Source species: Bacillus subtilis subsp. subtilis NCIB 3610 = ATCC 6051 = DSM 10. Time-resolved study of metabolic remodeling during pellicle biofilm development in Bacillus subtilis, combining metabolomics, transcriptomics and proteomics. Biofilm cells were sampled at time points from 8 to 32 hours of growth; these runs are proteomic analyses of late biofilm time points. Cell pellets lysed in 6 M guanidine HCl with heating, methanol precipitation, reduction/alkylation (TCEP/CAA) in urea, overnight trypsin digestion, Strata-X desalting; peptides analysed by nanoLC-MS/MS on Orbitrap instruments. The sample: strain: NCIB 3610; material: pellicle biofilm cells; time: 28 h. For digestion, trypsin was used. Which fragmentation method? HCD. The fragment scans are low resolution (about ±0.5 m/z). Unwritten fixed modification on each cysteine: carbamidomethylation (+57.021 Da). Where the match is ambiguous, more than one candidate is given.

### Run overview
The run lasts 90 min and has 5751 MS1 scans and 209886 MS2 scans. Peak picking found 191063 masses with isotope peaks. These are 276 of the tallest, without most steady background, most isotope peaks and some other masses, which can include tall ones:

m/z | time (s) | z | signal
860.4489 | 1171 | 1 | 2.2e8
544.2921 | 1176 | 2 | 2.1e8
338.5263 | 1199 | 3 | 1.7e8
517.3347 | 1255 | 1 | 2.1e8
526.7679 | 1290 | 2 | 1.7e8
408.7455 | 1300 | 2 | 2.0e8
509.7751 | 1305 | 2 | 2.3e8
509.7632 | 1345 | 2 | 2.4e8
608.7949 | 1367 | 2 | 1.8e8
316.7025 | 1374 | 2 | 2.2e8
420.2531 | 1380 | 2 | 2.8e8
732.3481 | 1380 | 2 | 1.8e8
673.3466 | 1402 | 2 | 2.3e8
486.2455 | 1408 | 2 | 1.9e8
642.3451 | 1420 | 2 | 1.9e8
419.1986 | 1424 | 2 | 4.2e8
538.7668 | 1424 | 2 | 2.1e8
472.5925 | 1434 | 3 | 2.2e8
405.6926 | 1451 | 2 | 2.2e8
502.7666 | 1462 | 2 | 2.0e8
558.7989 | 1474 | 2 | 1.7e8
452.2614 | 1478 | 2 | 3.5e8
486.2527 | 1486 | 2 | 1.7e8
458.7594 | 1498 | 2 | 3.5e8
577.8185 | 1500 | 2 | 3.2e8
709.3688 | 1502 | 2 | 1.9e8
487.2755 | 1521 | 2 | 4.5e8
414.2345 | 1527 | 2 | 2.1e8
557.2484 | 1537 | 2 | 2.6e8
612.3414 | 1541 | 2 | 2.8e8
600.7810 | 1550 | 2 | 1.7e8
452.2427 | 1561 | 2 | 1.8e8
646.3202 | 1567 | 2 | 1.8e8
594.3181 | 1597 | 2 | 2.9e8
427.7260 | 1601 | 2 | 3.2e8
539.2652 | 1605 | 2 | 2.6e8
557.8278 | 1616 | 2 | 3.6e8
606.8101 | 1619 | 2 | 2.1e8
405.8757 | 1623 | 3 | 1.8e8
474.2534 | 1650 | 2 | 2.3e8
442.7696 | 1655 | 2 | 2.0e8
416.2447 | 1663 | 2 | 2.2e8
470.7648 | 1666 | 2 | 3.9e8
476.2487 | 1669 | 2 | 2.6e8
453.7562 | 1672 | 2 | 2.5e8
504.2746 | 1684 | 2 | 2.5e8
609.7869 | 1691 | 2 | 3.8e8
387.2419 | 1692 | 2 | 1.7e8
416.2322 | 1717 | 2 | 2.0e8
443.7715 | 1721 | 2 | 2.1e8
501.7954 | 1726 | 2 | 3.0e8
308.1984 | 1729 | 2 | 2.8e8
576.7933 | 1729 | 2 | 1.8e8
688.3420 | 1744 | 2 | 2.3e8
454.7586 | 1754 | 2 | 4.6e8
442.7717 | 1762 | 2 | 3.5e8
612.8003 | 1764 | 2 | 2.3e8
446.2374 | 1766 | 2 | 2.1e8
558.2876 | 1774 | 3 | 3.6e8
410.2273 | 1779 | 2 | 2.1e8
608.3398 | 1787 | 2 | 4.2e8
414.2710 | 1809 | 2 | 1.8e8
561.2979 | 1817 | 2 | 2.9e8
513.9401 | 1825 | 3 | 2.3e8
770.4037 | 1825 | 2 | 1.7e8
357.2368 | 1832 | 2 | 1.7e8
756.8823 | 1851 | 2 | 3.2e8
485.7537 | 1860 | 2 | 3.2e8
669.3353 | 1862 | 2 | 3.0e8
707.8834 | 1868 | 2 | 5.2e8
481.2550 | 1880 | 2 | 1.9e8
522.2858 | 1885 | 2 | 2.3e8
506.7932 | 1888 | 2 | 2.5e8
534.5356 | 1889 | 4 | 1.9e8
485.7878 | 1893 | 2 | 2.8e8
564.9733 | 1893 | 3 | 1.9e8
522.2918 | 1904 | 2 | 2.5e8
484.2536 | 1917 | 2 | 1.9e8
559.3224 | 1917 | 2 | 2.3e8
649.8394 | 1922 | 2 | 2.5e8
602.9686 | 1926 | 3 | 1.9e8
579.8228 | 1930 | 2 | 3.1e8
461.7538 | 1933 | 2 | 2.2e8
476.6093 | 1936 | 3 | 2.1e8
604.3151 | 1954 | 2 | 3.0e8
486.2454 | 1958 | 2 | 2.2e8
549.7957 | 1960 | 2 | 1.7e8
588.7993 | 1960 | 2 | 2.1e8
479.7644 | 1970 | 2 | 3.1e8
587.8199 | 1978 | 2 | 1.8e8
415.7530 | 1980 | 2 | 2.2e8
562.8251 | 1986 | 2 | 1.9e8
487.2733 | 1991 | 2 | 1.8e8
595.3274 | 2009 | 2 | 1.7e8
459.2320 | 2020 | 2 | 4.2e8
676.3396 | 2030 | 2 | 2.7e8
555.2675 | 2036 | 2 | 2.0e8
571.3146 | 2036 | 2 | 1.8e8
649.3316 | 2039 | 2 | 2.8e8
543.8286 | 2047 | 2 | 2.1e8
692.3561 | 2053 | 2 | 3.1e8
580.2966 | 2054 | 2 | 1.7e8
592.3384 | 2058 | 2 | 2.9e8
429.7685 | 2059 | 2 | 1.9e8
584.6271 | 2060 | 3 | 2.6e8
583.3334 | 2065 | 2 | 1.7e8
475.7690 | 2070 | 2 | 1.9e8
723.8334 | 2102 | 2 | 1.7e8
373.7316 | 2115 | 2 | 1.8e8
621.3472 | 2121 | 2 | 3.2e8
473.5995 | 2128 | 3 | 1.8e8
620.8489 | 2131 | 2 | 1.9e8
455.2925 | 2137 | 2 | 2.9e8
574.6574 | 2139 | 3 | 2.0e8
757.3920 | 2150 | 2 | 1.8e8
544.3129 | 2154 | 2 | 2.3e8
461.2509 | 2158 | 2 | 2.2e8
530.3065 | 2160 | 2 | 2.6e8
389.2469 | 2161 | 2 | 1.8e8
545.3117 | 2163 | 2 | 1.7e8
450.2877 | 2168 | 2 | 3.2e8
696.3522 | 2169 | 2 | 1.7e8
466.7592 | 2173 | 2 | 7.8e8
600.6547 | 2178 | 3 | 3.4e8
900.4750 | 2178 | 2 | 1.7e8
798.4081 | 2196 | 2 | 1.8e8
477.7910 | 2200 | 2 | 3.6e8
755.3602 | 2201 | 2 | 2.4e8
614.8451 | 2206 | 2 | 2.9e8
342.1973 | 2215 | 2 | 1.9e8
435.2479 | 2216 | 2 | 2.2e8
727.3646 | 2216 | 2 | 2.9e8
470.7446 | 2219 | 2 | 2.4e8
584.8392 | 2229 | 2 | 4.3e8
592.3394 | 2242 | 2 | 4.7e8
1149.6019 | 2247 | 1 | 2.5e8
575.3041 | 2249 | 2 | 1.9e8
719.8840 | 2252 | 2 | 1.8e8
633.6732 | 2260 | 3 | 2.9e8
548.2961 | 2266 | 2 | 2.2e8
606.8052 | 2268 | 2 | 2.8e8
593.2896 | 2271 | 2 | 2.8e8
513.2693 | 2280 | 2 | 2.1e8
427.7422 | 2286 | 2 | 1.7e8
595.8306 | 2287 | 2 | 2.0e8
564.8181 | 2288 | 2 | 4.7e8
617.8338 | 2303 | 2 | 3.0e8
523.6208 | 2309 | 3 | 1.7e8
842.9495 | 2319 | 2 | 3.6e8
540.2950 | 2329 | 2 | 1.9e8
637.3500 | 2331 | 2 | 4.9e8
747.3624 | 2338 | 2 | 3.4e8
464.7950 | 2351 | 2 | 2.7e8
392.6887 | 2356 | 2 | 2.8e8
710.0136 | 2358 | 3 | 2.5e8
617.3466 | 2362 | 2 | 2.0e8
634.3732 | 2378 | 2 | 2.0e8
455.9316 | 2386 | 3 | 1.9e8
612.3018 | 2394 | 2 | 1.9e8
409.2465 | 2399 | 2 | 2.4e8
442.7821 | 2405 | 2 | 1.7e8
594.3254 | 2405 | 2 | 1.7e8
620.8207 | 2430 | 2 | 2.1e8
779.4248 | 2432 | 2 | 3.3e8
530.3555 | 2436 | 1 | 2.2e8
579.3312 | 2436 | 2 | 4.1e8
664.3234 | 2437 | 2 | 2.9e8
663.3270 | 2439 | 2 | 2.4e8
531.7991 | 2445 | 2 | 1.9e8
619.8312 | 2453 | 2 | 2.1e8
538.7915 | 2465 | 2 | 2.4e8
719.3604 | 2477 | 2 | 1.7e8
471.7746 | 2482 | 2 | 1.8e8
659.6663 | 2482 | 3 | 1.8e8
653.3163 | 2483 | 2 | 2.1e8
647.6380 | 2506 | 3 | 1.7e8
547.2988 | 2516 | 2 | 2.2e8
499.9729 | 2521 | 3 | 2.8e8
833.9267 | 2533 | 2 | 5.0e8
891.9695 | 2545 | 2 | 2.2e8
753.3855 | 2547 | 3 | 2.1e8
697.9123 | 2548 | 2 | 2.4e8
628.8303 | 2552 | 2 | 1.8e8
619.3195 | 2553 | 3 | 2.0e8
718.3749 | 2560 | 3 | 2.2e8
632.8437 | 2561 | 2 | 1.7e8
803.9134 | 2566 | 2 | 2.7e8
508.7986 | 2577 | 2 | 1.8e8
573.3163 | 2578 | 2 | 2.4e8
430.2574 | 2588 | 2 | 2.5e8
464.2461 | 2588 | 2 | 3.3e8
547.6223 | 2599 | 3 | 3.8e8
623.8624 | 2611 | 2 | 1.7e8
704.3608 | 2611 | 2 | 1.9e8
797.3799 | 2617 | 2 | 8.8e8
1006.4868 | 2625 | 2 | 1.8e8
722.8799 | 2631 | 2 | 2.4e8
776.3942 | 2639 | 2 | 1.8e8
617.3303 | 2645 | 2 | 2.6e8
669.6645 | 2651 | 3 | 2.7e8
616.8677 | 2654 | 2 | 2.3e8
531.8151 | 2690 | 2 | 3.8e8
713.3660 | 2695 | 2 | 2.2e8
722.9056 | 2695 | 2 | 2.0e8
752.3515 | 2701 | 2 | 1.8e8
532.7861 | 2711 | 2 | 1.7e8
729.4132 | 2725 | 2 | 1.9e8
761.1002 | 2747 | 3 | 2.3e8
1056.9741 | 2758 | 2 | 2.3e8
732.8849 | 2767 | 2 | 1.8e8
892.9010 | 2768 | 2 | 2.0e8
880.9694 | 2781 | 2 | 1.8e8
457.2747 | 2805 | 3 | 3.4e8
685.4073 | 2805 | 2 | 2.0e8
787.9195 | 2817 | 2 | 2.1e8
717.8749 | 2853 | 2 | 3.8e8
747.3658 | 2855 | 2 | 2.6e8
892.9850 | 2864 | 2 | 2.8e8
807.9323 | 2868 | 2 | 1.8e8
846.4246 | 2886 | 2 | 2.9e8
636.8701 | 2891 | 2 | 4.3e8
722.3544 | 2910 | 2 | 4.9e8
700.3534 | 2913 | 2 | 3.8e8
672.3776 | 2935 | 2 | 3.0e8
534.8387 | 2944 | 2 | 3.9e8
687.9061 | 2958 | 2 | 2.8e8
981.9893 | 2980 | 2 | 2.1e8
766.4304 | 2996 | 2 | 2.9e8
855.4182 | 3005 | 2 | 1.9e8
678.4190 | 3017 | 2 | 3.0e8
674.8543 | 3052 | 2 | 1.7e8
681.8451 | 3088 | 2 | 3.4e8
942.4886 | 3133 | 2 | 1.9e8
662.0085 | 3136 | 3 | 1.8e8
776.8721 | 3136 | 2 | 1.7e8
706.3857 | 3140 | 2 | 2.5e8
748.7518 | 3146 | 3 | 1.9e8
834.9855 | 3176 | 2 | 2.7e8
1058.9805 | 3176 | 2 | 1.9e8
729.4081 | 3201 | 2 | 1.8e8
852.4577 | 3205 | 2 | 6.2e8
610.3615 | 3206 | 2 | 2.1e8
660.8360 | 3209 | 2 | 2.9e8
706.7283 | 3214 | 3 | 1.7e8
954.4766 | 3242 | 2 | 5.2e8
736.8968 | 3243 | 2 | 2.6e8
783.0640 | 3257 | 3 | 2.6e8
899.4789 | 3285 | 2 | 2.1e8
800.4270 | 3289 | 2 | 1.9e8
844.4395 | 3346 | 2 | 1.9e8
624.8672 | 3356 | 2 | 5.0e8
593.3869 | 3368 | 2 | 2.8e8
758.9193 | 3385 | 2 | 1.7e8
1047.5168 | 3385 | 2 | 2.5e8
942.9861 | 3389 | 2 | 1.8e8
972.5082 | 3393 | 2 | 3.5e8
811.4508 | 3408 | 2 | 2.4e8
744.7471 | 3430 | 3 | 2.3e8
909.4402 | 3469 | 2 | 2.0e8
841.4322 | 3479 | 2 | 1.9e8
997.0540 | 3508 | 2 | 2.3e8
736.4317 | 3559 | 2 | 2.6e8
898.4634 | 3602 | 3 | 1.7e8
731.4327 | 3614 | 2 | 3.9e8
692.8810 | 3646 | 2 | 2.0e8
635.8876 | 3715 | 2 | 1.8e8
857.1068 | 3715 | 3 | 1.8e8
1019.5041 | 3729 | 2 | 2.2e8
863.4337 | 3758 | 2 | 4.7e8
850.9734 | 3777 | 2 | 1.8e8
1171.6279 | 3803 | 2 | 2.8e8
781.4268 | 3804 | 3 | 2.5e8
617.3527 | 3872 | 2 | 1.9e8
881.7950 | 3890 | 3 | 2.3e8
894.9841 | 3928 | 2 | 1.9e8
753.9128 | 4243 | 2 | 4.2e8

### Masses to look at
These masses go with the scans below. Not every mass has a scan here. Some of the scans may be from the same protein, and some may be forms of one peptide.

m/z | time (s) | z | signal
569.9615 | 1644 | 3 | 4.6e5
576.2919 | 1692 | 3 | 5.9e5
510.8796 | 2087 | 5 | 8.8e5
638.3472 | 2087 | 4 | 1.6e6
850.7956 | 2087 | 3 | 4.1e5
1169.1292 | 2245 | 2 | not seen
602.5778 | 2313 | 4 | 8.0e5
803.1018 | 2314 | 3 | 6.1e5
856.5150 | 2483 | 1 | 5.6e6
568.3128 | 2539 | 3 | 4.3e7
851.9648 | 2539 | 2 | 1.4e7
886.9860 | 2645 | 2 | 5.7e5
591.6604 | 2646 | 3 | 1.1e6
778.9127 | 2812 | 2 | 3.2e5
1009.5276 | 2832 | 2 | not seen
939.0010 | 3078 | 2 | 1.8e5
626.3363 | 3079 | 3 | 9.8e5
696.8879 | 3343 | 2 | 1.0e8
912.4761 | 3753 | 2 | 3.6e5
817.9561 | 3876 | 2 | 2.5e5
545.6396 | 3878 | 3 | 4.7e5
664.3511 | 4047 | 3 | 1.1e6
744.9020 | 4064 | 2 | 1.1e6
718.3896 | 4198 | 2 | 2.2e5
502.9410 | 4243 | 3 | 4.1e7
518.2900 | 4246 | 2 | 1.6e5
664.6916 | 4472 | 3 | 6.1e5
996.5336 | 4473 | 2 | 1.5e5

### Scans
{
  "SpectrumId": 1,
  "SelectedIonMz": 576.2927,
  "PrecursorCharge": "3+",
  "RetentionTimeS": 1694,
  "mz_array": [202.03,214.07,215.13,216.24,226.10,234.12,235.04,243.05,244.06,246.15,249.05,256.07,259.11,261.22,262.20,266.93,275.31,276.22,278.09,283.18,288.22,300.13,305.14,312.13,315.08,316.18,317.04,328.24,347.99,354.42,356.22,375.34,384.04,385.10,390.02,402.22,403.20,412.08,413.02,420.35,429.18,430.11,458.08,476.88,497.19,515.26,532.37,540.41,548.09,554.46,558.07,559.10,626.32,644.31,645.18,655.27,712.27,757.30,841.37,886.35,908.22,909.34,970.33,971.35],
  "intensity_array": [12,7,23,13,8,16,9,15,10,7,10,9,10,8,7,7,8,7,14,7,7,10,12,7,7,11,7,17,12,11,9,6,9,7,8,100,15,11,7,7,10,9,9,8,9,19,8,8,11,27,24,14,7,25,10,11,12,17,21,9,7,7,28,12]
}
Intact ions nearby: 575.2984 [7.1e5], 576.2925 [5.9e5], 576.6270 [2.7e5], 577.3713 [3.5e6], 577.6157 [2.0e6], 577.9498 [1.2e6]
Labelled peaks:
* 234.12 = y2
* 305.14 = y3
* 402.22 = y4
* 515.26 = y5
* 644.31 = y6
* 886.35 = y8
* 214.07 = b2
* 655.27 = b6
* 328.24 = b6^2
* 712.27 = b7
* 841.37 = b8
* 970.33 = b9
* 626.32 = y6-H2O
* 312.13 = b3-NH3
* 757.30 = y14^2 or y7
* 403.20 = y4+i
* 645.18 = y6+i
* 971.35 = b9+i
Assignment: GRN(deam)PQTGEEIEIPASK (0.60); GRNPQ(deam)TGEEIEIPASK (0.25)
The fragments leave the site open.
From: DNA-binding protein HU 1 (hbs, P08821)

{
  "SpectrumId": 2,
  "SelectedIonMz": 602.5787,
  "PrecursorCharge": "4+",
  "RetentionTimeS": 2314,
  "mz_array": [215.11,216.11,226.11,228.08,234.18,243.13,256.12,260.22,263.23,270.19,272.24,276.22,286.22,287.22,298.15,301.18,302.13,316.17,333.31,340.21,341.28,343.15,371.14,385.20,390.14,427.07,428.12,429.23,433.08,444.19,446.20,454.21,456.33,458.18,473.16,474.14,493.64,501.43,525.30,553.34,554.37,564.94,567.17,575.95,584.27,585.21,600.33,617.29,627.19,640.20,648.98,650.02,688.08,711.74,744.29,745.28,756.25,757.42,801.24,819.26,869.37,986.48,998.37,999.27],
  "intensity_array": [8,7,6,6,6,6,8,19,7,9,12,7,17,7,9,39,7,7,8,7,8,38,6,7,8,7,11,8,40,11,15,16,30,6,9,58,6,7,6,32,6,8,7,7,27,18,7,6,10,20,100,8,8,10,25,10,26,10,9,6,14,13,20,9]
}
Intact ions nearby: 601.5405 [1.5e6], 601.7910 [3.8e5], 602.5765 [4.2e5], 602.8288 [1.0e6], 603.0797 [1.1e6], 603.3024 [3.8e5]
Labelled peaks:
* 301.18 = y3
* 215.11 = y4^2
* 744.29 = y7
* 564.94 = y10^2
* 600.33 = y11^2
* 648.98 = y12^2
* 433.08 = y12^3
* 340.21 = b3
* 627.19 = b6
* 756.25 = b7
* 869.37 = b8
* 998.37 = b9
* 745.28 = y7+i
* 757.42 = b7+i
* 999.27 = b9+i
Assignment: NPQTGEEIEIPASK(but)VPAFKPGK (0.85)
From: DNA-binding protein HU 1 (hbs, P08821)

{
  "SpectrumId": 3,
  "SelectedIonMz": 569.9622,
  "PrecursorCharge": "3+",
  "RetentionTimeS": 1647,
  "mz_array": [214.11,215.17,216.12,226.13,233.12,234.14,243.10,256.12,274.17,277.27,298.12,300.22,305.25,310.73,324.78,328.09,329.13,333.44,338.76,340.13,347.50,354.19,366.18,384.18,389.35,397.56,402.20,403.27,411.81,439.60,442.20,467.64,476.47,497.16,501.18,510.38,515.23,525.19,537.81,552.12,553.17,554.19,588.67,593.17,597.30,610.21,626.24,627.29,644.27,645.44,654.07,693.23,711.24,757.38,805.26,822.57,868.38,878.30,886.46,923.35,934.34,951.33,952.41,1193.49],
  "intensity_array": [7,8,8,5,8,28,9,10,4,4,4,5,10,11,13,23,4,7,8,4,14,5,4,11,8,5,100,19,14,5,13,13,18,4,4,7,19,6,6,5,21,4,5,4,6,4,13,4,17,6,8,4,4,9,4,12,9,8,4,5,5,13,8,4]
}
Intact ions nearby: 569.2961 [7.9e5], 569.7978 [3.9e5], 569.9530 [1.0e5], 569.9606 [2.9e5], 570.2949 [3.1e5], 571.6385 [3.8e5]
Labelled peaks:
* 234.14 = y2
* 305.25 = y3
* 402.20 = y4
* 515.23 = y5
* 644.27 = y6
* 757.38 = y7
* 886.46 = y8
* 214.11 = b2
* 328.09 = b3
* 553.17 = b5
* 277.27 = b5^2
* 411.81 = b8^2
* 951.33 = b9
* 476.47 = b9^2
* 1193.49 = b11
* 597.30 = b11^2
* 384.18 = y4-H2O
* 497.16 = y5-H2O
* 626.24 = y6-H2O
* 868.38 = y8-H2O
* 805.26 = b8-NH3
* 934.34 = b9-NH3
* 525.19 = a5
* 467.64 = b9-NH3^2 or b9-H2O^2
* 403.27 = y4+i
* 554.19 = b5+i
* 645.44 = y6+i
* 952.41 = b9+i
Assignment: GRNPQT(-h2o)GEEIEIPASK (0.60); GRNPQTGE(-h2o)EIEIPASK (0.30)
The fragments leave the site open.
From: DNA-binding protein HU 1 (hbs, P08821)

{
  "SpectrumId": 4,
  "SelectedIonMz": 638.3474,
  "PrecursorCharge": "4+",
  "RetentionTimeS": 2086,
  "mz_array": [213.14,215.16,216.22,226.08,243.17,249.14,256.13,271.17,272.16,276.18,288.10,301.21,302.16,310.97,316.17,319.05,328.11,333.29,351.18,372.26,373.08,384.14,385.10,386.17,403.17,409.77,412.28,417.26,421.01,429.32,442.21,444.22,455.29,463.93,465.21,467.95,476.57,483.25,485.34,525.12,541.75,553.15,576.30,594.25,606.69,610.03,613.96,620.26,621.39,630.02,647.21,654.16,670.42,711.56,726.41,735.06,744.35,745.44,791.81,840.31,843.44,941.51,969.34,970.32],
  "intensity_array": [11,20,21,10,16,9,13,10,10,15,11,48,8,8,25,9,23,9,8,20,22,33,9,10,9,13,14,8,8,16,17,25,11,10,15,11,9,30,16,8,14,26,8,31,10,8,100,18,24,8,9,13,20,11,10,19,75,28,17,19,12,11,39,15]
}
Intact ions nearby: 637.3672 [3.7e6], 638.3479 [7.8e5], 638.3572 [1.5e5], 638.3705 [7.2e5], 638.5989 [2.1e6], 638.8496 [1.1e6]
Labelled peaks:
* 301.21 = y3
* 429.32 = y4
* 576.30 = y5
* 647.21 = y6
* 744.35 = y7
* 843.44 = y8
* 613.96 = y12^2
* 670.42 = y13^2
* 735.06 = y14^2
* 328.11 = b3
* 213.14 = b4^2
* 553.15 = b5
* 654.16 = b6
* 840.31 = b8
* 969.34 = b9
* 485.34 = b9^2
* 541.75 = b10^2
* 711.56 = b13^2
* 745.44 = y7+i
* 970.32 = b9+i
Assignment: GRNPQTGEEIEIPASKVPAFKPGK (0.99)
From: DNA-binding protein HU 1 (hbs, P08821)

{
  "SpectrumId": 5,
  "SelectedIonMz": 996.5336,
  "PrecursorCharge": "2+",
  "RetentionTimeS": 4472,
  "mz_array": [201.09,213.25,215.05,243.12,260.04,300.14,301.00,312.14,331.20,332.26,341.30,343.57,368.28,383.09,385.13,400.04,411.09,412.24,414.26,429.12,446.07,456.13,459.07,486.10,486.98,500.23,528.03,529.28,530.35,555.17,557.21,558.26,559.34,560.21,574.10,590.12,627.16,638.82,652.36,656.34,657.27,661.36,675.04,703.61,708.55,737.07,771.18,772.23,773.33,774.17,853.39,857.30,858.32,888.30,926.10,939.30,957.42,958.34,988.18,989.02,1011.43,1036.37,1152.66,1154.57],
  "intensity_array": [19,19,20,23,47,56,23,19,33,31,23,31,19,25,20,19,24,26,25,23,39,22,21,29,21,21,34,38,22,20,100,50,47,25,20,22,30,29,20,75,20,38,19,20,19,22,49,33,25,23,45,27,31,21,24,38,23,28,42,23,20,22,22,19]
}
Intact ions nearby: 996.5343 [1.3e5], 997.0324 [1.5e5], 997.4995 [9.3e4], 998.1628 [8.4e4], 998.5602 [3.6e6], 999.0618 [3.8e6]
Labelled peaks:
* 331.20 = y3
* 446.07 = y4
* 888.30 = y8
* 853.39 = y15^2
* 486.10 = b4
* 557.21 = b5
* 656.34 = b6
* 771.18 = b7
* 858.32 = b8
* 957.42 = b9
* 243.12 = y2-NH3
* 429.12 = y4-NH3
* 260.04 = y2 or a3
* 939.30 = y17^2 or b9-H2O
* 558.26 = b5+i
* 657.27 = b6+i
Assignment: DATK(but)AVDSVFDTILDALK (0.55)
From: DNA-binding protein HU 1 (hbs, P08821), if the peptide is right

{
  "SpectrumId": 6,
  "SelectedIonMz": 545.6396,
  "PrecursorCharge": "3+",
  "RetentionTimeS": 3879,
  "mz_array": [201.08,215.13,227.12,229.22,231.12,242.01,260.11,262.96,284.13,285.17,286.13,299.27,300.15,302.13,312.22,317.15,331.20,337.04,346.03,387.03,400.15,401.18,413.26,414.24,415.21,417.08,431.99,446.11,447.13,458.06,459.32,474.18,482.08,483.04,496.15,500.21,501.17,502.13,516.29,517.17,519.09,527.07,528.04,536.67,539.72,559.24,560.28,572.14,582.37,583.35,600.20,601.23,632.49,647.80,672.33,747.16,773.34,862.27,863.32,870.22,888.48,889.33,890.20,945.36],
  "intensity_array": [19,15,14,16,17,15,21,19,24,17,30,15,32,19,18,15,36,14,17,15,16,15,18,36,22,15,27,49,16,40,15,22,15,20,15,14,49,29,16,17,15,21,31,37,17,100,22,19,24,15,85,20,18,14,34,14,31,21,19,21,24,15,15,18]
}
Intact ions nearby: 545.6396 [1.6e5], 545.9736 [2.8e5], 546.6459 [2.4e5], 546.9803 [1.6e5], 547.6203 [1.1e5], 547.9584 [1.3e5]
Labelled peaks:
* 260.11 = y2
* 331.20 = y3
* 446.11 = y4
* 559.24 = y5
* 672.33 = y6
* 773.34 = y7
* 888.48 = y8
* 414.24 = b4
* 501.17 = b5
* 600.20 = b6
* 862.27 = b8
* 482.08 = b9^2
* 945.36 = b9-H2O
* 539.72 = p-H2O^3
* 447.13 = y4+i
* 560.28 = y5+i
* 601.23 = b6+i
* 889.33 = y8+i
Assignment: KAVDSVFDTILDALK (0.99)
From: DNA-binding protein HU 1 (hbs, P08821)

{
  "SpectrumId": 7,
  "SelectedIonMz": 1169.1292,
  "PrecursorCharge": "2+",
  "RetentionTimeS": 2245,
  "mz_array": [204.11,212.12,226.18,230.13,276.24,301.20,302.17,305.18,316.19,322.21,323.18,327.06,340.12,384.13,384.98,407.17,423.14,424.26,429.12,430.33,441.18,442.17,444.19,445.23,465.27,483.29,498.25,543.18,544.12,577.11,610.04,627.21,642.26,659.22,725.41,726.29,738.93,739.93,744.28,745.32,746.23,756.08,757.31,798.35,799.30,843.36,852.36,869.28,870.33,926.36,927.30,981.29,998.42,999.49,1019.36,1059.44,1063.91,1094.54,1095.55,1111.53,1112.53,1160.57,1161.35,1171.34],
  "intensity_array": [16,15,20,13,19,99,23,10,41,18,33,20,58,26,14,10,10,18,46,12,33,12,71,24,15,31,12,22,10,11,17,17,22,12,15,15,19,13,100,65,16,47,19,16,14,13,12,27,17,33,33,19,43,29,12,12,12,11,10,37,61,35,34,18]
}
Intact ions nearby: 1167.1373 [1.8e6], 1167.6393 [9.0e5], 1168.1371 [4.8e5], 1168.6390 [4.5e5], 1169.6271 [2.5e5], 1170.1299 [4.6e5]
Compared with scan 2, this peptide measures about 70.04 Da lighter. Shared peaks include scan 2's b3, b6, b8, b9, y3 and y7.
Labelled peaks:
* 204.11 = y2
* 301.20 = y3
* 429.12 = y4
* 744.28 = y7
* 843.36 = y8
* 212.12 = b2
* 340.12 = b3
* 441.18 = b4
* 498.25 = b5
* 627.21 = b6
* 869.28 = b8
* 998.42 = b9
* 1111.53 = b10
* 322.21 = b3-H2O
* 323.18 = b3-NH3
* 423.14 = b4-H2O
* 852.36 = b8-NH3
* 981.29 = b9-NH3
* 1094.54 = b10-NH3
* 1160.57 = p-H2O^2
* 442.17 = b4+i
* 870.33 = b8+i
* 999.49 = b9+i
Assignment: NPQTGEEIEIPASKVPAFKPGK (0.99)
From: DNA-binding protein HU 1 (hbs, P08821)

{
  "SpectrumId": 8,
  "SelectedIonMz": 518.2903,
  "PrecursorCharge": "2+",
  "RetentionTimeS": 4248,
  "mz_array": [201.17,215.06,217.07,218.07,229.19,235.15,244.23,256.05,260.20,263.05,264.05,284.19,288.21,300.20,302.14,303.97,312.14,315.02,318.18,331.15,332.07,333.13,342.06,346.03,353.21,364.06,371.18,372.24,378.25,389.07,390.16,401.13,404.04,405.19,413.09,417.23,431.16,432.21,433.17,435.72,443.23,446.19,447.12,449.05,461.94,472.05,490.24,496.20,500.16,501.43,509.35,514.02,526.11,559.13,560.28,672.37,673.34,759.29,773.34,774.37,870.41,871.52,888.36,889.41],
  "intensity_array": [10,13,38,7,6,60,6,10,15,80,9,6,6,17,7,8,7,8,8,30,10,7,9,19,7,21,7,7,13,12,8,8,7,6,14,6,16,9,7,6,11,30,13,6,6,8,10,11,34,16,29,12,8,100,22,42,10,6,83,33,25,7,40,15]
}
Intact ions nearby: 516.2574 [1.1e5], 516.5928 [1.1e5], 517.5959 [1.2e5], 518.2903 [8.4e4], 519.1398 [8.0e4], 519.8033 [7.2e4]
Against scan 6, this peptide measures about 599.33 Da lighter. Shared peaks include scan 6's y2, y3, y4, y5, y6, y7 and y8. Moved by the same mass: scan 6's b8 to 263.05 (b2 here).
Labelled peaks:
* 260.20 = y2
* 331.15 = y3
* 446.19 = y4
* 559.13 = y5
* 672.37 = y6
* 773.34 = y7
* 888.36 = y8
* 263.05 = b2
* 364.06 = b3
* 870.41 = y8-H2O
* 346.03 = b3-H2O
* 759.29 = b7-NH3
* 235.15 = a2
* 509.35 = p-H2O^2
* 560.28 = y5+i
* 673.34 = y6+i
* 774.37 = y7+i
* 871.52 = y8-H2O+i
Assignment: FDTILDALK (0.99)
From: DNA-binding protein HU 1 (hbs, P08821)

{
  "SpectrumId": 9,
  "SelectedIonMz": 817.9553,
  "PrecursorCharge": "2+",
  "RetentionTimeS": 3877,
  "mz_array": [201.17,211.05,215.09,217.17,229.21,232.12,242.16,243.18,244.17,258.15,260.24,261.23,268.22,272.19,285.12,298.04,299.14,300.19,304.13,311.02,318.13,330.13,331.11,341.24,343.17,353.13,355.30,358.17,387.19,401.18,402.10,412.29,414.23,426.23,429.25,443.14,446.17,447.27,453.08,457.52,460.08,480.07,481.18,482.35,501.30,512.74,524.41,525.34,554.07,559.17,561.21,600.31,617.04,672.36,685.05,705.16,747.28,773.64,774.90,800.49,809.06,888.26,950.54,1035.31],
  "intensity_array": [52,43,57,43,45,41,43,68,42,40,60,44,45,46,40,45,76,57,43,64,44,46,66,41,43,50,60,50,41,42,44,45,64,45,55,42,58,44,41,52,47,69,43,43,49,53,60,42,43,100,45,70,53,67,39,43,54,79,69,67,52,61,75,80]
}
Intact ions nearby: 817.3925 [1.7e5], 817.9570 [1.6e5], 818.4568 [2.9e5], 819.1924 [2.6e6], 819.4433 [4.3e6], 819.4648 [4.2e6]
The same neutral mass as scan 6, at another charge and at about the same time. Recurring here: scan 6's b6, y2, y3, y4, y5, y6, y7 and y8.
Labelled peaks:
* 260.24 = y2
* 331.11 = y3
* 446.17 = y4
* 559.17 = y5
* 672.36 = y6
* 773.64 = y7
* 888.26 = y8
* 1035.31 = y9
* 299.14 = b3
* 414.23 = b4
* 501.30 = b5
* 600.31 = b6
* 747.28 = b7
* 242.16 = y2-H2O
* 809.06 = p-H2O^2
Assignment: KAVDSVFDTILDALK (0.99)
From: DNA-binding protein HU 1 (hbs, P08821)

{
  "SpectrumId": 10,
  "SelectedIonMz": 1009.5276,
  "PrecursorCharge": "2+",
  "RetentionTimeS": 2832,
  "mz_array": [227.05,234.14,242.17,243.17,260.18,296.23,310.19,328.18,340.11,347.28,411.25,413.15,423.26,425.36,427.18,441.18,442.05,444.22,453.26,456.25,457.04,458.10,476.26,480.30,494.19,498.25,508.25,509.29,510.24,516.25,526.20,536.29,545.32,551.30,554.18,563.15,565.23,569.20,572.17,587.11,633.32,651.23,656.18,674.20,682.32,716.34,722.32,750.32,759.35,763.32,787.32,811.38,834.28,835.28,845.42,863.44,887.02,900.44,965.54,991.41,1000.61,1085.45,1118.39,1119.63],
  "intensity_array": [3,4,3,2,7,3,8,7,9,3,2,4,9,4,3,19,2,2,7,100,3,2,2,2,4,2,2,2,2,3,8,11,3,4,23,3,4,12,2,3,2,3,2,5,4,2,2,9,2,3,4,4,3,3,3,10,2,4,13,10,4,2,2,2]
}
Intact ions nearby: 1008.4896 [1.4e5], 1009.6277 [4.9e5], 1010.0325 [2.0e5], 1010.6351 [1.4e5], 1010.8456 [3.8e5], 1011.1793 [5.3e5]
Labelled peaks:
* 234.14 = y2
* 347.28 = y3
* 476.26 = y4
* 563.15 = y5
* 763.32 = y7
* 834.28 = y8
* 444.22 = b3
* 674.20 = b5
* 787.32 = b6
* 900.44 = b7
* 1085.45 = b9
* 427.18 = b3-NH3
* 759.35 = a6
Assignment: MNK(but)TELINAVAEASELSK (0.40)
From: DNA-binding protein HU 1 (hbs, P08821), if the peptide is right

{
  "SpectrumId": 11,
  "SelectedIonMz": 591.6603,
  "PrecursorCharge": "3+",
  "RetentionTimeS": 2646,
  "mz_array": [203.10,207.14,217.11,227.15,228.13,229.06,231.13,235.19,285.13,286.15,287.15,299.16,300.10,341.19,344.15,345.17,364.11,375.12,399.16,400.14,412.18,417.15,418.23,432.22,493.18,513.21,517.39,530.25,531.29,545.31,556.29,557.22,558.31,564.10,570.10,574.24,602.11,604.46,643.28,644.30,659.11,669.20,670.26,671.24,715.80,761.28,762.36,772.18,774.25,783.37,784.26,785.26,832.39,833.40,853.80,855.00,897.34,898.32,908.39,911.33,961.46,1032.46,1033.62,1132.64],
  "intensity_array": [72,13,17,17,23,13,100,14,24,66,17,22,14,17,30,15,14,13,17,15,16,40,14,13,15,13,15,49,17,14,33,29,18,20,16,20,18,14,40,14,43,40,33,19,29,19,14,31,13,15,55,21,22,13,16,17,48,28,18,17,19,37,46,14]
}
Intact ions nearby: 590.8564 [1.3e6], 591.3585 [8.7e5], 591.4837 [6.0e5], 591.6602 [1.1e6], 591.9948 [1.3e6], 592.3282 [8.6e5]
Labelled peaks:
* 432.22 = y3
* 545.31 = y4
* 761.28 = y6
* 832.39 = y7
* 961.46 = y8
* 1032.46 = y9
* 602.11 = y11^2
* 659.11 = y12^2
* 715.80 = y13^2
* 772.18 = y14^2
* 231.13 = b2
* 344.15 = b3
* 203.10 = a2
* 833.40 = y7+i
Assignment: TELINAVAEASELSK(but)K (0.35); TELINAVAEASELSKK(but) (0.10)
The fragments leave the site open.
From: DNA-binding protein HU 1 (hbs, P08821), if the peptide is right

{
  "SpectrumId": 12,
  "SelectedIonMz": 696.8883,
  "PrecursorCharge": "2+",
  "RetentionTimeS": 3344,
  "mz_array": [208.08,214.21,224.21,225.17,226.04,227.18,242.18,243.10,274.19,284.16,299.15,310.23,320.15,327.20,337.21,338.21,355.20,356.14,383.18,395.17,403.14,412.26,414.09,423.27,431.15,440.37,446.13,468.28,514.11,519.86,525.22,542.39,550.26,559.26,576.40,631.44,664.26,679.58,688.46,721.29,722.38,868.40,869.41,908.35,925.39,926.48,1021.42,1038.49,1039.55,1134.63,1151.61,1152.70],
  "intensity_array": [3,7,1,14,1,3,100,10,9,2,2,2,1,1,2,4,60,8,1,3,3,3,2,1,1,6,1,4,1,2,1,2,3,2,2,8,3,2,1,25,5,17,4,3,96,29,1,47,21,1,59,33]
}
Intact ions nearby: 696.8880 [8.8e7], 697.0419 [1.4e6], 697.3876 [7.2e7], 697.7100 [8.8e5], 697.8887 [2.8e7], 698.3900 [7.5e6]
Labelled peaks:
* 274.19 = y2
* 403.14 = y3
* 550.26 = y4
* 664.26 = y5
* 721.29 = y6
* 868.40 = y7
* 925.39 = y8
* 1038.49 = y9
* 519.86 = y9^2
* 1151.61 = y10
* 576.40 = y10^2
* 242.18 = b2
* 355.20 = b3
* 468.28 = b4
* 908.35 = y8-NH3
* 631.44 = y11-H2O^2
* 225.17 = b2-NH3
* 337.21 = b3-H2O
* 338.21 = b3-NH3
* 214.21 = a2
* 327.20 = a3
* 440.37 = a4
* 356.14 = b3+i
* 722.38 = y6+i
* 869.41 = y7+i
* 926.48 = y8+i
* 1039.55 = y9+i
* 1152.70 = y10+i
Assignment: IQLIGFGNFEVR (0.99)
From: DNA-binding protein HU 1 (hbs, P08821)

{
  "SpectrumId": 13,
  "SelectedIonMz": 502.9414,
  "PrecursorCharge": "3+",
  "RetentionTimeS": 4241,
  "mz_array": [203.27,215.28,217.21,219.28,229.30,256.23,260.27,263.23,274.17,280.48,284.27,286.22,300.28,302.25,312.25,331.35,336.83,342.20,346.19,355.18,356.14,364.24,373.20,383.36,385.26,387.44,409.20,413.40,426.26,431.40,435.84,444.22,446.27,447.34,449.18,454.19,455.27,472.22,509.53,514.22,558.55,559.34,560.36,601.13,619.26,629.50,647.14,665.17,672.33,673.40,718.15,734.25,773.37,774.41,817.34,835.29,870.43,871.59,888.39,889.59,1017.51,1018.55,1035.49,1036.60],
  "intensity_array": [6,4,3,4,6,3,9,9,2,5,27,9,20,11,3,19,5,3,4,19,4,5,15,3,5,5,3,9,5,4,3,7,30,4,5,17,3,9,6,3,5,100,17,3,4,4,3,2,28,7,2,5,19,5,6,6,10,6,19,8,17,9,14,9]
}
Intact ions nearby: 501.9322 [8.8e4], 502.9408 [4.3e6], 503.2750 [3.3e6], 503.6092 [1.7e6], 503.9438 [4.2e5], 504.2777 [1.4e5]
Compared with scan 9, the neutral mass is about 128.09 Da lighter. Shared peaks include scan 9's y2, y3, y4, y5, y6, y7, y8 and y9. Moved by the same mass: that scan's b4 to 286.22 (b3 here), b5 to 373.20 (b4 here), b6 to 472.22 (b5 here), b7 to 619.26 (b6 here).
Labelled peaks:
* 260.27 = y2
* 331.35 = y3
* 446.27 = y4
* 559.34 = y5
* 672.33 = y6
* 773.37 = y7
* 387.44 = y7^2
* 888.39 = y8
* 1035.49 = y9
* 286.22 = b3
* 373.20 = b4
* 472.22 = b5
* 619.26 = b6
* 734.25 = b7
* 835.29 = b8
* 355.18 = b4-H2O
* 454.19 = b5-H2O
* 817.34 = b8-H2O
* 356.14 = b4-H2O+i
* 447.34 = y4+i
* 455.27 = b5-H2O+i
* 560.36 = y5+i
* 673.40 = y6+i
* 774.41 = y7+i
* 889.59 = y8+i
* 1036.60 = y9+i
Assignment: AVDSVFDTILDALK (0.99)
From: DNA-binding protein HU 1 (hbs, P08821)

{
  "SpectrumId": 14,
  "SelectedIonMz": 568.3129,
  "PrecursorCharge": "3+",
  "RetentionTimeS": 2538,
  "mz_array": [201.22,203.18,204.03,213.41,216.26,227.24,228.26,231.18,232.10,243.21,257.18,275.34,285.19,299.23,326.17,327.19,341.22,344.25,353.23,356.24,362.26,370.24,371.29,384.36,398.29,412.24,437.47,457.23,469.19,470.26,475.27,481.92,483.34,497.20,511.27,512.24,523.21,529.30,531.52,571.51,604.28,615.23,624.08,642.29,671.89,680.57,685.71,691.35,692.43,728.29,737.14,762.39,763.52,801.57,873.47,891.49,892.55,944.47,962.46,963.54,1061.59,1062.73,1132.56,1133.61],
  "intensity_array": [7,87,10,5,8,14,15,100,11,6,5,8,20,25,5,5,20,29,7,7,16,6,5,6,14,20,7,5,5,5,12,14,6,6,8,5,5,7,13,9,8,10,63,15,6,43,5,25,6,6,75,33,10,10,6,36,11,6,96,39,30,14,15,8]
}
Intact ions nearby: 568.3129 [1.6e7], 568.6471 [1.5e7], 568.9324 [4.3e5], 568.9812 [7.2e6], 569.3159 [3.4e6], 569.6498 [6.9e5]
Labelled peaks:
* 275.34 = y2
* 362.26 = y3
* 475.27 = y4
* 604.28 = y5
* 691.35 = y6
* 762.39 = y7
* 891.49 = y8
* 962.46 = y9
* 481.92 = y9^2
* 1061.59 = y10
* 531.52 = y10^2
* 1132.56 = y11
* 624.08 = y12^2
* 680.57 = y13^2
* 737.14 = y14^2
* 801.57 = y15^2
* 231.18 = b2
* 457.23 = b4
* 642.29 = b6
* 257.18 = y2-H2O
* 873.47 = y8-H2O
* 944.47 = y9-H2O
* 326.17 = b3-H2O
* 203.18 = a2
* 344.25 = b3 or y3-H2O
* 692.43 = y6+i
* 763.52 = y7+i
* 892.55 = y8+i
* 963.54 = y9+i
* 1062.73 = y10+i
* 1133.61 = y11+i
Assignment: TELINAVAEASELSKK (0.99)
From: DNA-binding protein HU 1 (hbs, P08821)

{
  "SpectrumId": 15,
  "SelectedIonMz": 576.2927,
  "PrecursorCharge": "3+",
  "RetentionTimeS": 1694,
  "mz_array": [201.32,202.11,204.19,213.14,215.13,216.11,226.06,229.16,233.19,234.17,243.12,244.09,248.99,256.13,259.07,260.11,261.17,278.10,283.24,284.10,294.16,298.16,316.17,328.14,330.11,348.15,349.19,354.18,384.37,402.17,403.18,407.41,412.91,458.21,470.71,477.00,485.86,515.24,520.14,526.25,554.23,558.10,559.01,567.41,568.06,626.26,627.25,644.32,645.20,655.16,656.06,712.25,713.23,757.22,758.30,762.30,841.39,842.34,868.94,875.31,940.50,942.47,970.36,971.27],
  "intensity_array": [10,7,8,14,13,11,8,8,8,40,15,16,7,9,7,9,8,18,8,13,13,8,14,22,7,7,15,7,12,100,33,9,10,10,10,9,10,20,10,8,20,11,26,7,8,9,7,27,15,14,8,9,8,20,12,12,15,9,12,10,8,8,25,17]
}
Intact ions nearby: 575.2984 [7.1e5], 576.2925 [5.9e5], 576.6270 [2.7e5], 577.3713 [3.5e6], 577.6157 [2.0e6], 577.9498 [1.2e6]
Labelled peaks:
* 234.17 = y2
* 402.17 = y4
* 515.24 = y5
* 644.32 = y6
* 554.23 = b5
* 328.14 = b6^2
* 712.25 = b7
* 841.39 = b8
* 970.36 = b9
* 485.86 = b9^2
* 626.26 = y6-H2O
* 526.25 = a5
* 403.18 = y4+i
* 645.20 = y6+i
* 842.34 = b8+i
* 971.27 = b9+i
Assignment: GRN(deam)PQTGEEIEIPASK (0.50); GRNPQ(deam)TGEEIEIPASK (0.45)
The fragments leave the site open.
From: DNA-binding protein HU 1 (hbs, P08821)

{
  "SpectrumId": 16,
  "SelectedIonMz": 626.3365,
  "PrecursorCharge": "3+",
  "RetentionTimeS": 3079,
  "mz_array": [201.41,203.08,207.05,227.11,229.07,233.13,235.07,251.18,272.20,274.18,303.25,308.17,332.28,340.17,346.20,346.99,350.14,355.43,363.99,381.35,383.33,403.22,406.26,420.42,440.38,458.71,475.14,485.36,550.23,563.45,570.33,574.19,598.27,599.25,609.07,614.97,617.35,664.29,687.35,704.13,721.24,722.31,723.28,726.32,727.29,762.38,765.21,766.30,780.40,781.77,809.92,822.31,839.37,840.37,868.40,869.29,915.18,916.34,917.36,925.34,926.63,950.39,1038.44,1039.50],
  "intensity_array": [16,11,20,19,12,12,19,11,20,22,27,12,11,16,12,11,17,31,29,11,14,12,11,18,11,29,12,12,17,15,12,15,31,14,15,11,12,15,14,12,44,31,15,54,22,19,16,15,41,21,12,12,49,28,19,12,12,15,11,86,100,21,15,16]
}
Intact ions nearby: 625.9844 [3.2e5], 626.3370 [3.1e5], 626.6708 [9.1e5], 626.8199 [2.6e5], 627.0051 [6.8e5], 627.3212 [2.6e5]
Relative to scan 12, this peptide measures about 484.23 Da heavier. The peaks in common include that scan's y2, y3, y4, y5, y6, y7, y8 and y9. Shifted by that mass: that scan's b2 to 726.32 (b6 here), b3 to 839.37 (b7 here).
Labelled peaks:
* 274.18 = y2
* 403.22 = y3
* 550.23 = y4
* 664.29 = y5
* 721.24 = y6
* 868.40 = y7
* 925.34 = y8
* 1038.44 = y9
* 598.27 = b5
* 726.32 = b6
* 839.37 = b7
* 420.42 = b7^2
* 599.25 = b5+i
* 727.29 = b6+i
* 840.37 = b7+i
* 869.29 = y7+i
Assignment: NGDK(but)IQLIGFGNFEVR (0.85)
From: DNA-binding protein HU 1 (hbs, P08821)

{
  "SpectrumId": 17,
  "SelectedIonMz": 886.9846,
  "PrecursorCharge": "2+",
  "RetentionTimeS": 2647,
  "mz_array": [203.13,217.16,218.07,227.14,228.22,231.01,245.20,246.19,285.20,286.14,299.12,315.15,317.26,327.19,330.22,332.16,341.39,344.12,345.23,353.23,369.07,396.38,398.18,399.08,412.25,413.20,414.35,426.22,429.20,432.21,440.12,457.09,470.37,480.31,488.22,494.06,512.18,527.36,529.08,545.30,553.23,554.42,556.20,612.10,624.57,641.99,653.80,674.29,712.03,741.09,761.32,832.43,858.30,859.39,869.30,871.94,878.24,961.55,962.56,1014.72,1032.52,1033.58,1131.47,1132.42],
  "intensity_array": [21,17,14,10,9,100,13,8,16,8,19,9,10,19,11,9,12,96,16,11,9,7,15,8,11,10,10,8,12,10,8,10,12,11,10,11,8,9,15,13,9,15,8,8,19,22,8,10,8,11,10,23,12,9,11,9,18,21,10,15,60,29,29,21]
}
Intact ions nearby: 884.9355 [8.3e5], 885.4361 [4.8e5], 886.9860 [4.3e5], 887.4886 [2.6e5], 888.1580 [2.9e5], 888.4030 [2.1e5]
Against scan 14, this peptide measures about 70.04 Da heavier. Recurring here: that scan's b2 and b4. Moved by the same mass: scan 14's y2 to 345.23, y3 to 432.21, y4 to 545.30, y5 to 674.29, y6 to 761.32.
Labelled peaks:
* 345.23 = y2
* 432.21 = y3
* 545.30 = y4
* 674.29 = y5
* 761.32 = y6
* 832.43 = y7
* 961.55 = y8
* 1032.52 = y9
* 1131.47 = y10
* 231.01 = b2
* 344.12 = b3
* 457.09 = b4
* 327.19 = y2-H2O
* 440.12 = b4-NH3
* 553.23 = b5-H2O
* 203.13 = a2
* 429.20 = a4
* 962.56 = y8+i
* 1033.58 = y9+i
* 1132.42 = y10+i
Assignment: TELINAVAEASELSK(but)K (0.65); TELINAVAEASELSKK(but) (0.25)
The fragments leave the site open.
From: DNA-binding protein HU 1 (hbs, P08821)

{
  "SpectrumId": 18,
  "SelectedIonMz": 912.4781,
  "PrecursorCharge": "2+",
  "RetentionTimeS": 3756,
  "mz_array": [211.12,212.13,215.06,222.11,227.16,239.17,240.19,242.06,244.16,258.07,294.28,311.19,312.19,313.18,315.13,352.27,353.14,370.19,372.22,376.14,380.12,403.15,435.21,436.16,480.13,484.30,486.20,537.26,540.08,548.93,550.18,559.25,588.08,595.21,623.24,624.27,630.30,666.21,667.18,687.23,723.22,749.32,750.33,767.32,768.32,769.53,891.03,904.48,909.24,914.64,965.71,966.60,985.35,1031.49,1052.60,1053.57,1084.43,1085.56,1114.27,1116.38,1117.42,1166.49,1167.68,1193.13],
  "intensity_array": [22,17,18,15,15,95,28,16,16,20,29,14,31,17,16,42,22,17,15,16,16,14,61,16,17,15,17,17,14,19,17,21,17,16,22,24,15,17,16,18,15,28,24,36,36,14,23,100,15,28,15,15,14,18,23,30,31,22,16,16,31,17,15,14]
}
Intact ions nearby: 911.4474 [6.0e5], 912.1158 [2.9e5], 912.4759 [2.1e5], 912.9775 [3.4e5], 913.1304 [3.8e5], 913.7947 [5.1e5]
Labelled peaks:
* 294.28 = y2
* 242.06 = b2
* 370.19 = b3
* 630.30 = b5
* 352.27 = b3-H2O
Assignment: LQQLFDLSELIDDFK (0.45)
From: HTH cro/C1-type domain-containing protein (B4122_3937, A0AAP1E211), if the peptide is right

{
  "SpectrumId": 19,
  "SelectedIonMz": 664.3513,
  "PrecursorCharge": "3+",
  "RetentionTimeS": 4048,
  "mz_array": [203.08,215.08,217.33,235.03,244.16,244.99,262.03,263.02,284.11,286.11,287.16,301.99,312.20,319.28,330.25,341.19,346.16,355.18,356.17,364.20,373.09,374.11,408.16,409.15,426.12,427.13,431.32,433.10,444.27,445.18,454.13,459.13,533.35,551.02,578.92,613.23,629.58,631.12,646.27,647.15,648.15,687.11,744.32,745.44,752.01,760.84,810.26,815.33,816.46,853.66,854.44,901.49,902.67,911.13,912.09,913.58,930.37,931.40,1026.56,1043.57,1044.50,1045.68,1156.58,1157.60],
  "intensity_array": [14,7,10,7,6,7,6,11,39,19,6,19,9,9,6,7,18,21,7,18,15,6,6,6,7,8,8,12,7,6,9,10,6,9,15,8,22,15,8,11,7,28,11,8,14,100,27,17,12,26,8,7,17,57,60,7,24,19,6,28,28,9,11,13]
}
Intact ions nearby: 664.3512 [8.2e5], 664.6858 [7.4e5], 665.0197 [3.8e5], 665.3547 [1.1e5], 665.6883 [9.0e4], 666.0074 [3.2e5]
Labelled peaks: none made
Assignment: no reliable match

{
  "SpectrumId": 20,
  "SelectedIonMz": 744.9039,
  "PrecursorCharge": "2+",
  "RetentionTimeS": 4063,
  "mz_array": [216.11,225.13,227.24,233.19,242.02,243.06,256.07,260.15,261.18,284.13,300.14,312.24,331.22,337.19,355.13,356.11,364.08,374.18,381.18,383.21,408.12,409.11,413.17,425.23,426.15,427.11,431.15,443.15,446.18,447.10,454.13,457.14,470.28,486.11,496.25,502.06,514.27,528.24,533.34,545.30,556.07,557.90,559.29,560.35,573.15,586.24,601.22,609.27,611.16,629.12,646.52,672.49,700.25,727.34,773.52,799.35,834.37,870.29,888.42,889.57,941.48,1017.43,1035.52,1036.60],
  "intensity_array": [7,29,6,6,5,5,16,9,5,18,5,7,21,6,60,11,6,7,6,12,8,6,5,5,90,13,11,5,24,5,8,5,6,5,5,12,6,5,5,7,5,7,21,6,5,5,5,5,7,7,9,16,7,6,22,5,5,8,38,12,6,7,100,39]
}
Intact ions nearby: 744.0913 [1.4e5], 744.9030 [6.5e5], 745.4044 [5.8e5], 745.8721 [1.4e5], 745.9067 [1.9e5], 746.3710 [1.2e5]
Relative to scan 13, this peptide measures about 18.01 Da lighter. The peaks in common include scan 13's y2, y3, y4, y5, y6, y7, y8 and y9. Shifted by that mass: scan 13's b4 to 355.13, b5 to 454.13, b6 to 601.22.
Labelled peaks:
* 260.15 = y2
* 331.22 = y3
* 446.18 = y4
* 559.29 = y5
* 672.49 = y6
* 773.52 = y7
* 888.42 = y8
* 1035.52 = y9
* 355.13 = b4
* 454.13 = b5
* 601.22 = b6
* 1017.43 = y9-H2O
* 337.19 = b4-H2O
* 799.35 = b8-H2O
* 426.15 = a5
* 356.11 = b4+i
* 447.10 = y4+i
* 560.35 = y5+i
* 889.57 = y8+i
* 1036.60 = y9+i
Assignment: AVD(-h2o)SVFDTILDALK (0.55); AVDS(-h2o)VFDTILDALK (0.30)
The fragments leave the site open.
From: DNA-binding protein HU 1 (hbs, P08821)

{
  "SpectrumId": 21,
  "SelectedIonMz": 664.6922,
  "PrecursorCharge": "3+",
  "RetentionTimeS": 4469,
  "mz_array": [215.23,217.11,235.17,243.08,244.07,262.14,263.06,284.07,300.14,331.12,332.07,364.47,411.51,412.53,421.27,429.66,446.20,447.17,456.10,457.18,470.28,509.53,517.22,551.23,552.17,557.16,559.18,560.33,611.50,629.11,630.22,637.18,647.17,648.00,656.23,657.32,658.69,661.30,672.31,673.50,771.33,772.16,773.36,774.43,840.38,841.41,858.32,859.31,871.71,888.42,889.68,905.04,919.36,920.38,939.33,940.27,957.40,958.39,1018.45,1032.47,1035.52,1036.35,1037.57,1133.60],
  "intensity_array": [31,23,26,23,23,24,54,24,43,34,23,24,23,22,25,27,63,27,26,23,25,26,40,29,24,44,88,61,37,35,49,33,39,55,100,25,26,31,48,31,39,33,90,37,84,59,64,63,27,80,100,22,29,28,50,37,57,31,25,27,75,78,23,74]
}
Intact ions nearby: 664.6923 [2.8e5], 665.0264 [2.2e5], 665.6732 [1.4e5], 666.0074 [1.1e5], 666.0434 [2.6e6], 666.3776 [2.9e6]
Relative to scan 6, this peptide measures about 357.16 Da heavier. The peaks in common include that scan's y3, y4, y5, y6, y7 and y8. Shifted by that mass: scan 6's b4 to 771.33 (b7 here), b5 to 858.32 (b8 here), b6 to 957.40 (b9 here).
Labelled peaks:
* 331.12 = y3
* 446.20 = y4
* 559.18 = y5
* 672.31 = y6
* 773.36 = y7
* 888.42 = y8
* 1035.52 = y9
* 611.50 = y11^2
* 244.07 = b4^2
* 557.16 = b5
* 656.23 = b6
* 771.33 = b7
* 858.32 = b8
* 429.66 = b8^2
* 957.40 = b9
* 661.30 = b12^2
* 243.08 = y2-NH3
* 1018.45 = y9-NH3
* 470.28 = b9-H2O^2
* 658.69 = p-H2O^3
* 657.32 = b6+i
* 774.43 = y7+i
* 958.39 = b9+i
Assignment: DATK(but)AVDSVFDTILDALK (0.80)
From: DNA-binding protein HU 1 (hbs, P08821), if the peptide is right

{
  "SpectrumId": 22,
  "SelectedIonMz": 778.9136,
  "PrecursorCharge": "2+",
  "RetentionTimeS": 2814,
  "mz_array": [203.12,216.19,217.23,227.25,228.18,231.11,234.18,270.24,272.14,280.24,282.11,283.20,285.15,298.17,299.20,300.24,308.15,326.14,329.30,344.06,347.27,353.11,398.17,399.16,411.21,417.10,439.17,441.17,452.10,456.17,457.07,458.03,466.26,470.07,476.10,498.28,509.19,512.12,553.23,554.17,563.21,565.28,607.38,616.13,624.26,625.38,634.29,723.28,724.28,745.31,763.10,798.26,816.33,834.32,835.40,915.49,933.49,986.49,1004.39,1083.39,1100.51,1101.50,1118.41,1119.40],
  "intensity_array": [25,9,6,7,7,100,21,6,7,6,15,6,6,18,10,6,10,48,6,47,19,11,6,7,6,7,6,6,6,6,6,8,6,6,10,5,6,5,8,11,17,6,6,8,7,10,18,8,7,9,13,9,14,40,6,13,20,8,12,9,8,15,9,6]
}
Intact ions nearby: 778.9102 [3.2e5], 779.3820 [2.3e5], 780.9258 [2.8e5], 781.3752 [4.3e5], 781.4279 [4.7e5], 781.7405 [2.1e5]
Labelled peaks: none made
Assignment: no peptide assigned

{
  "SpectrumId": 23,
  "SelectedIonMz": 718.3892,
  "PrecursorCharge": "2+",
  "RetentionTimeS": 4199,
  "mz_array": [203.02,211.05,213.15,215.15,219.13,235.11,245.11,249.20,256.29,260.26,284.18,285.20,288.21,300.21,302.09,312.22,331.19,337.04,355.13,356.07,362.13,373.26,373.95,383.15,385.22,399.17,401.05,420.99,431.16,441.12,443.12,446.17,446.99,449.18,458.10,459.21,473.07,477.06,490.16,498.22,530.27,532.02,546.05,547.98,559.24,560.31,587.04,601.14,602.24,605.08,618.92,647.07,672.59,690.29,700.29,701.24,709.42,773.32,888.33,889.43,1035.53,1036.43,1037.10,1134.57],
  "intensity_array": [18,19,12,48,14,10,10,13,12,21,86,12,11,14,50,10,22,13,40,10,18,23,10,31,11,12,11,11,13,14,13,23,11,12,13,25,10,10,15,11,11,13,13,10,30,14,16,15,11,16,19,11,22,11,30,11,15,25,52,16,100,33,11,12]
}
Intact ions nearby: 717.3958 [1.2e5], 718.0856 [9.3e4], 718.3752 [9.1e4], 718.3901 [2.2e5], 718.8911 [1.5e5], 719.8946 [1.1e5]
Against scan 13, this peptide measures about 71.04 Da lighter. Recurring here: that scan's y2, y3, y4, y5, y7, y8 and y9. Moved by the same mass: scan 13's b3 to 215.15 (b2 here), b4 to 302.09 (b3 here), b5 to 401.05 (b4 here).
Labelled peaks:
* 260.26 = y2
* 331.19 = y3
* 446.17 = y4
* 559.24 = y5
* 773.32 = y7
* 888.33 = y8
* 1035.53 = y9
* 1134.57 = y10
* 215.15 = b2
* 302.09 = b3
* 401.05 = b4
* 284.18 = b3-H2O
* 383.15 = b4-H2O
* 530.27 = b5-H2O
* 373.26 = a4
* 709.42 = p-H2O^2
* 560.31 = y5+i
* 889.43 = y8+i
* 1036.43 = y9+i
Assignment: VDSVFDTILDALK (0.99)
From: DNA-binding protein HU 1 (hbs, P08821)

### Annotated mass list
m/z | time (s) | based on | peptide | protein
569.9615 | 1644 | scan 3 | GRNPQT(-h2o)GEEIEIPASK (site uncertain) | hbs
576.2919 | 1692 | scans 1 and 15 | GRN(deam)PQTGEEIEIPASK (site uncertain) | hbs
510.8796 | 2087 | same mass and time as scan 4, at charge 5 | GRNPQTGEEIEIPASKVPAFKPGK | hbs
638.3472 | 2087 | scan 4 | GRNPQTGEEIEIPASKVPAFKPGK | hbs
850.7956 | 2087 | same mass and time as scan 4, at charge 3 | GRNPQTGEEIEIPASKVPAFKPGK | hbs
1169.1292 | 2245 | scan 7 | NPQTGEEIEIPASKVPAFKPGK | hbs
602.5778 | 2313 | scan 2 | NPQTGEEIEIPASK(but)VPAFKPGK | hbs
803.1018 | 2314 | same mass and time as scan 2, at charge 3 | NPQTGEEIEIPASK(but)VPAFKPGK | hbs
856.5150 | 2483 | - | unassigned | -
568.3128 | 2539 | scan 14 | TELINAVAEASELSKK | hbs
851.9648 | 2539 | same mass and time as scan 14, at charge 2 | TELINAVAEASELSKK | hbs
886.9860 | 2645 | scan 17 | TELINAVAEASELSK(but)K (site uncertain) | hbs
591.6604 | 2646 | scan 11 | TELINAVAEASELSK(but)K (only a guess) | hbs, if the peptide is right
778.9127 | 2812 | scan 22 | unassigned | -
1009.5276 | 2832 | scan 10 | MNK(but)TELINAVAEASELSK (only a guess) | hbs, if the peptide is right
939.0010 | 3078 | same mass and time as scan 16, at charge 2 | NGDK(but)IQLIGFGNFEVR | hbs
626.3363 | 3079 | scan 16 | NGDK(but)IQLIGFGNFEVR | hbs
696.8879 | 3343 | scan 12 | IQLIGFGNFEVR | hbs
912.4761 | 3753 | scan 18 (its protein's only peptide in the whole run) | LQQLFDLSELIDDFK (only a guess) | HTH cro/C1-type domain-containing protein (A0AAP1E211), if the peptide is right (rests on one peptide)
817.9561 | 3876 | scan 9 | KAVDSVFDTILDALK | hbs
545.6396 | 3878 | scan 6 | KAVDSVFDTILDALK | hbs
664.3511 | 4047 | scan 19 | unassigned | -
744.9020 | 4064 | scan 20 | AVD(-h2o)SVFDTILDALK (site uncertain) | hbs
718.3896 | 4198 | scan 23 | VDSVFDTILDALK | hbs
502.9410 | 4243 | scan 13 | AVDSVFDTILDALK | hbs
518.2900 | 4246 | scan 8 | FDTILDALK | hbs
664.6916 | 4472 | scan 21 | DATK(but)AVDSVFDTILDALK (uncertain) | hbs, if the peptide is right
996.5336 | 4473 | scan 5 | DATK(but)AVDSVFDTILDALK (uncertain) | hbs, if the peptide is right

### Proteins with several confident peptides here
- Scans 1, 2, 3, 4, 6, 7, 8, 9, 12, 13, 14, 15, 16, 17, 20 and 23: 10 peptides of DNA-binding protein HU 1 (hbs, P08821). These scans cover residues 4-19, 23-53 and 60-83 of its 92 residues. Scans 5, 10, 11 and 21 may belong here too.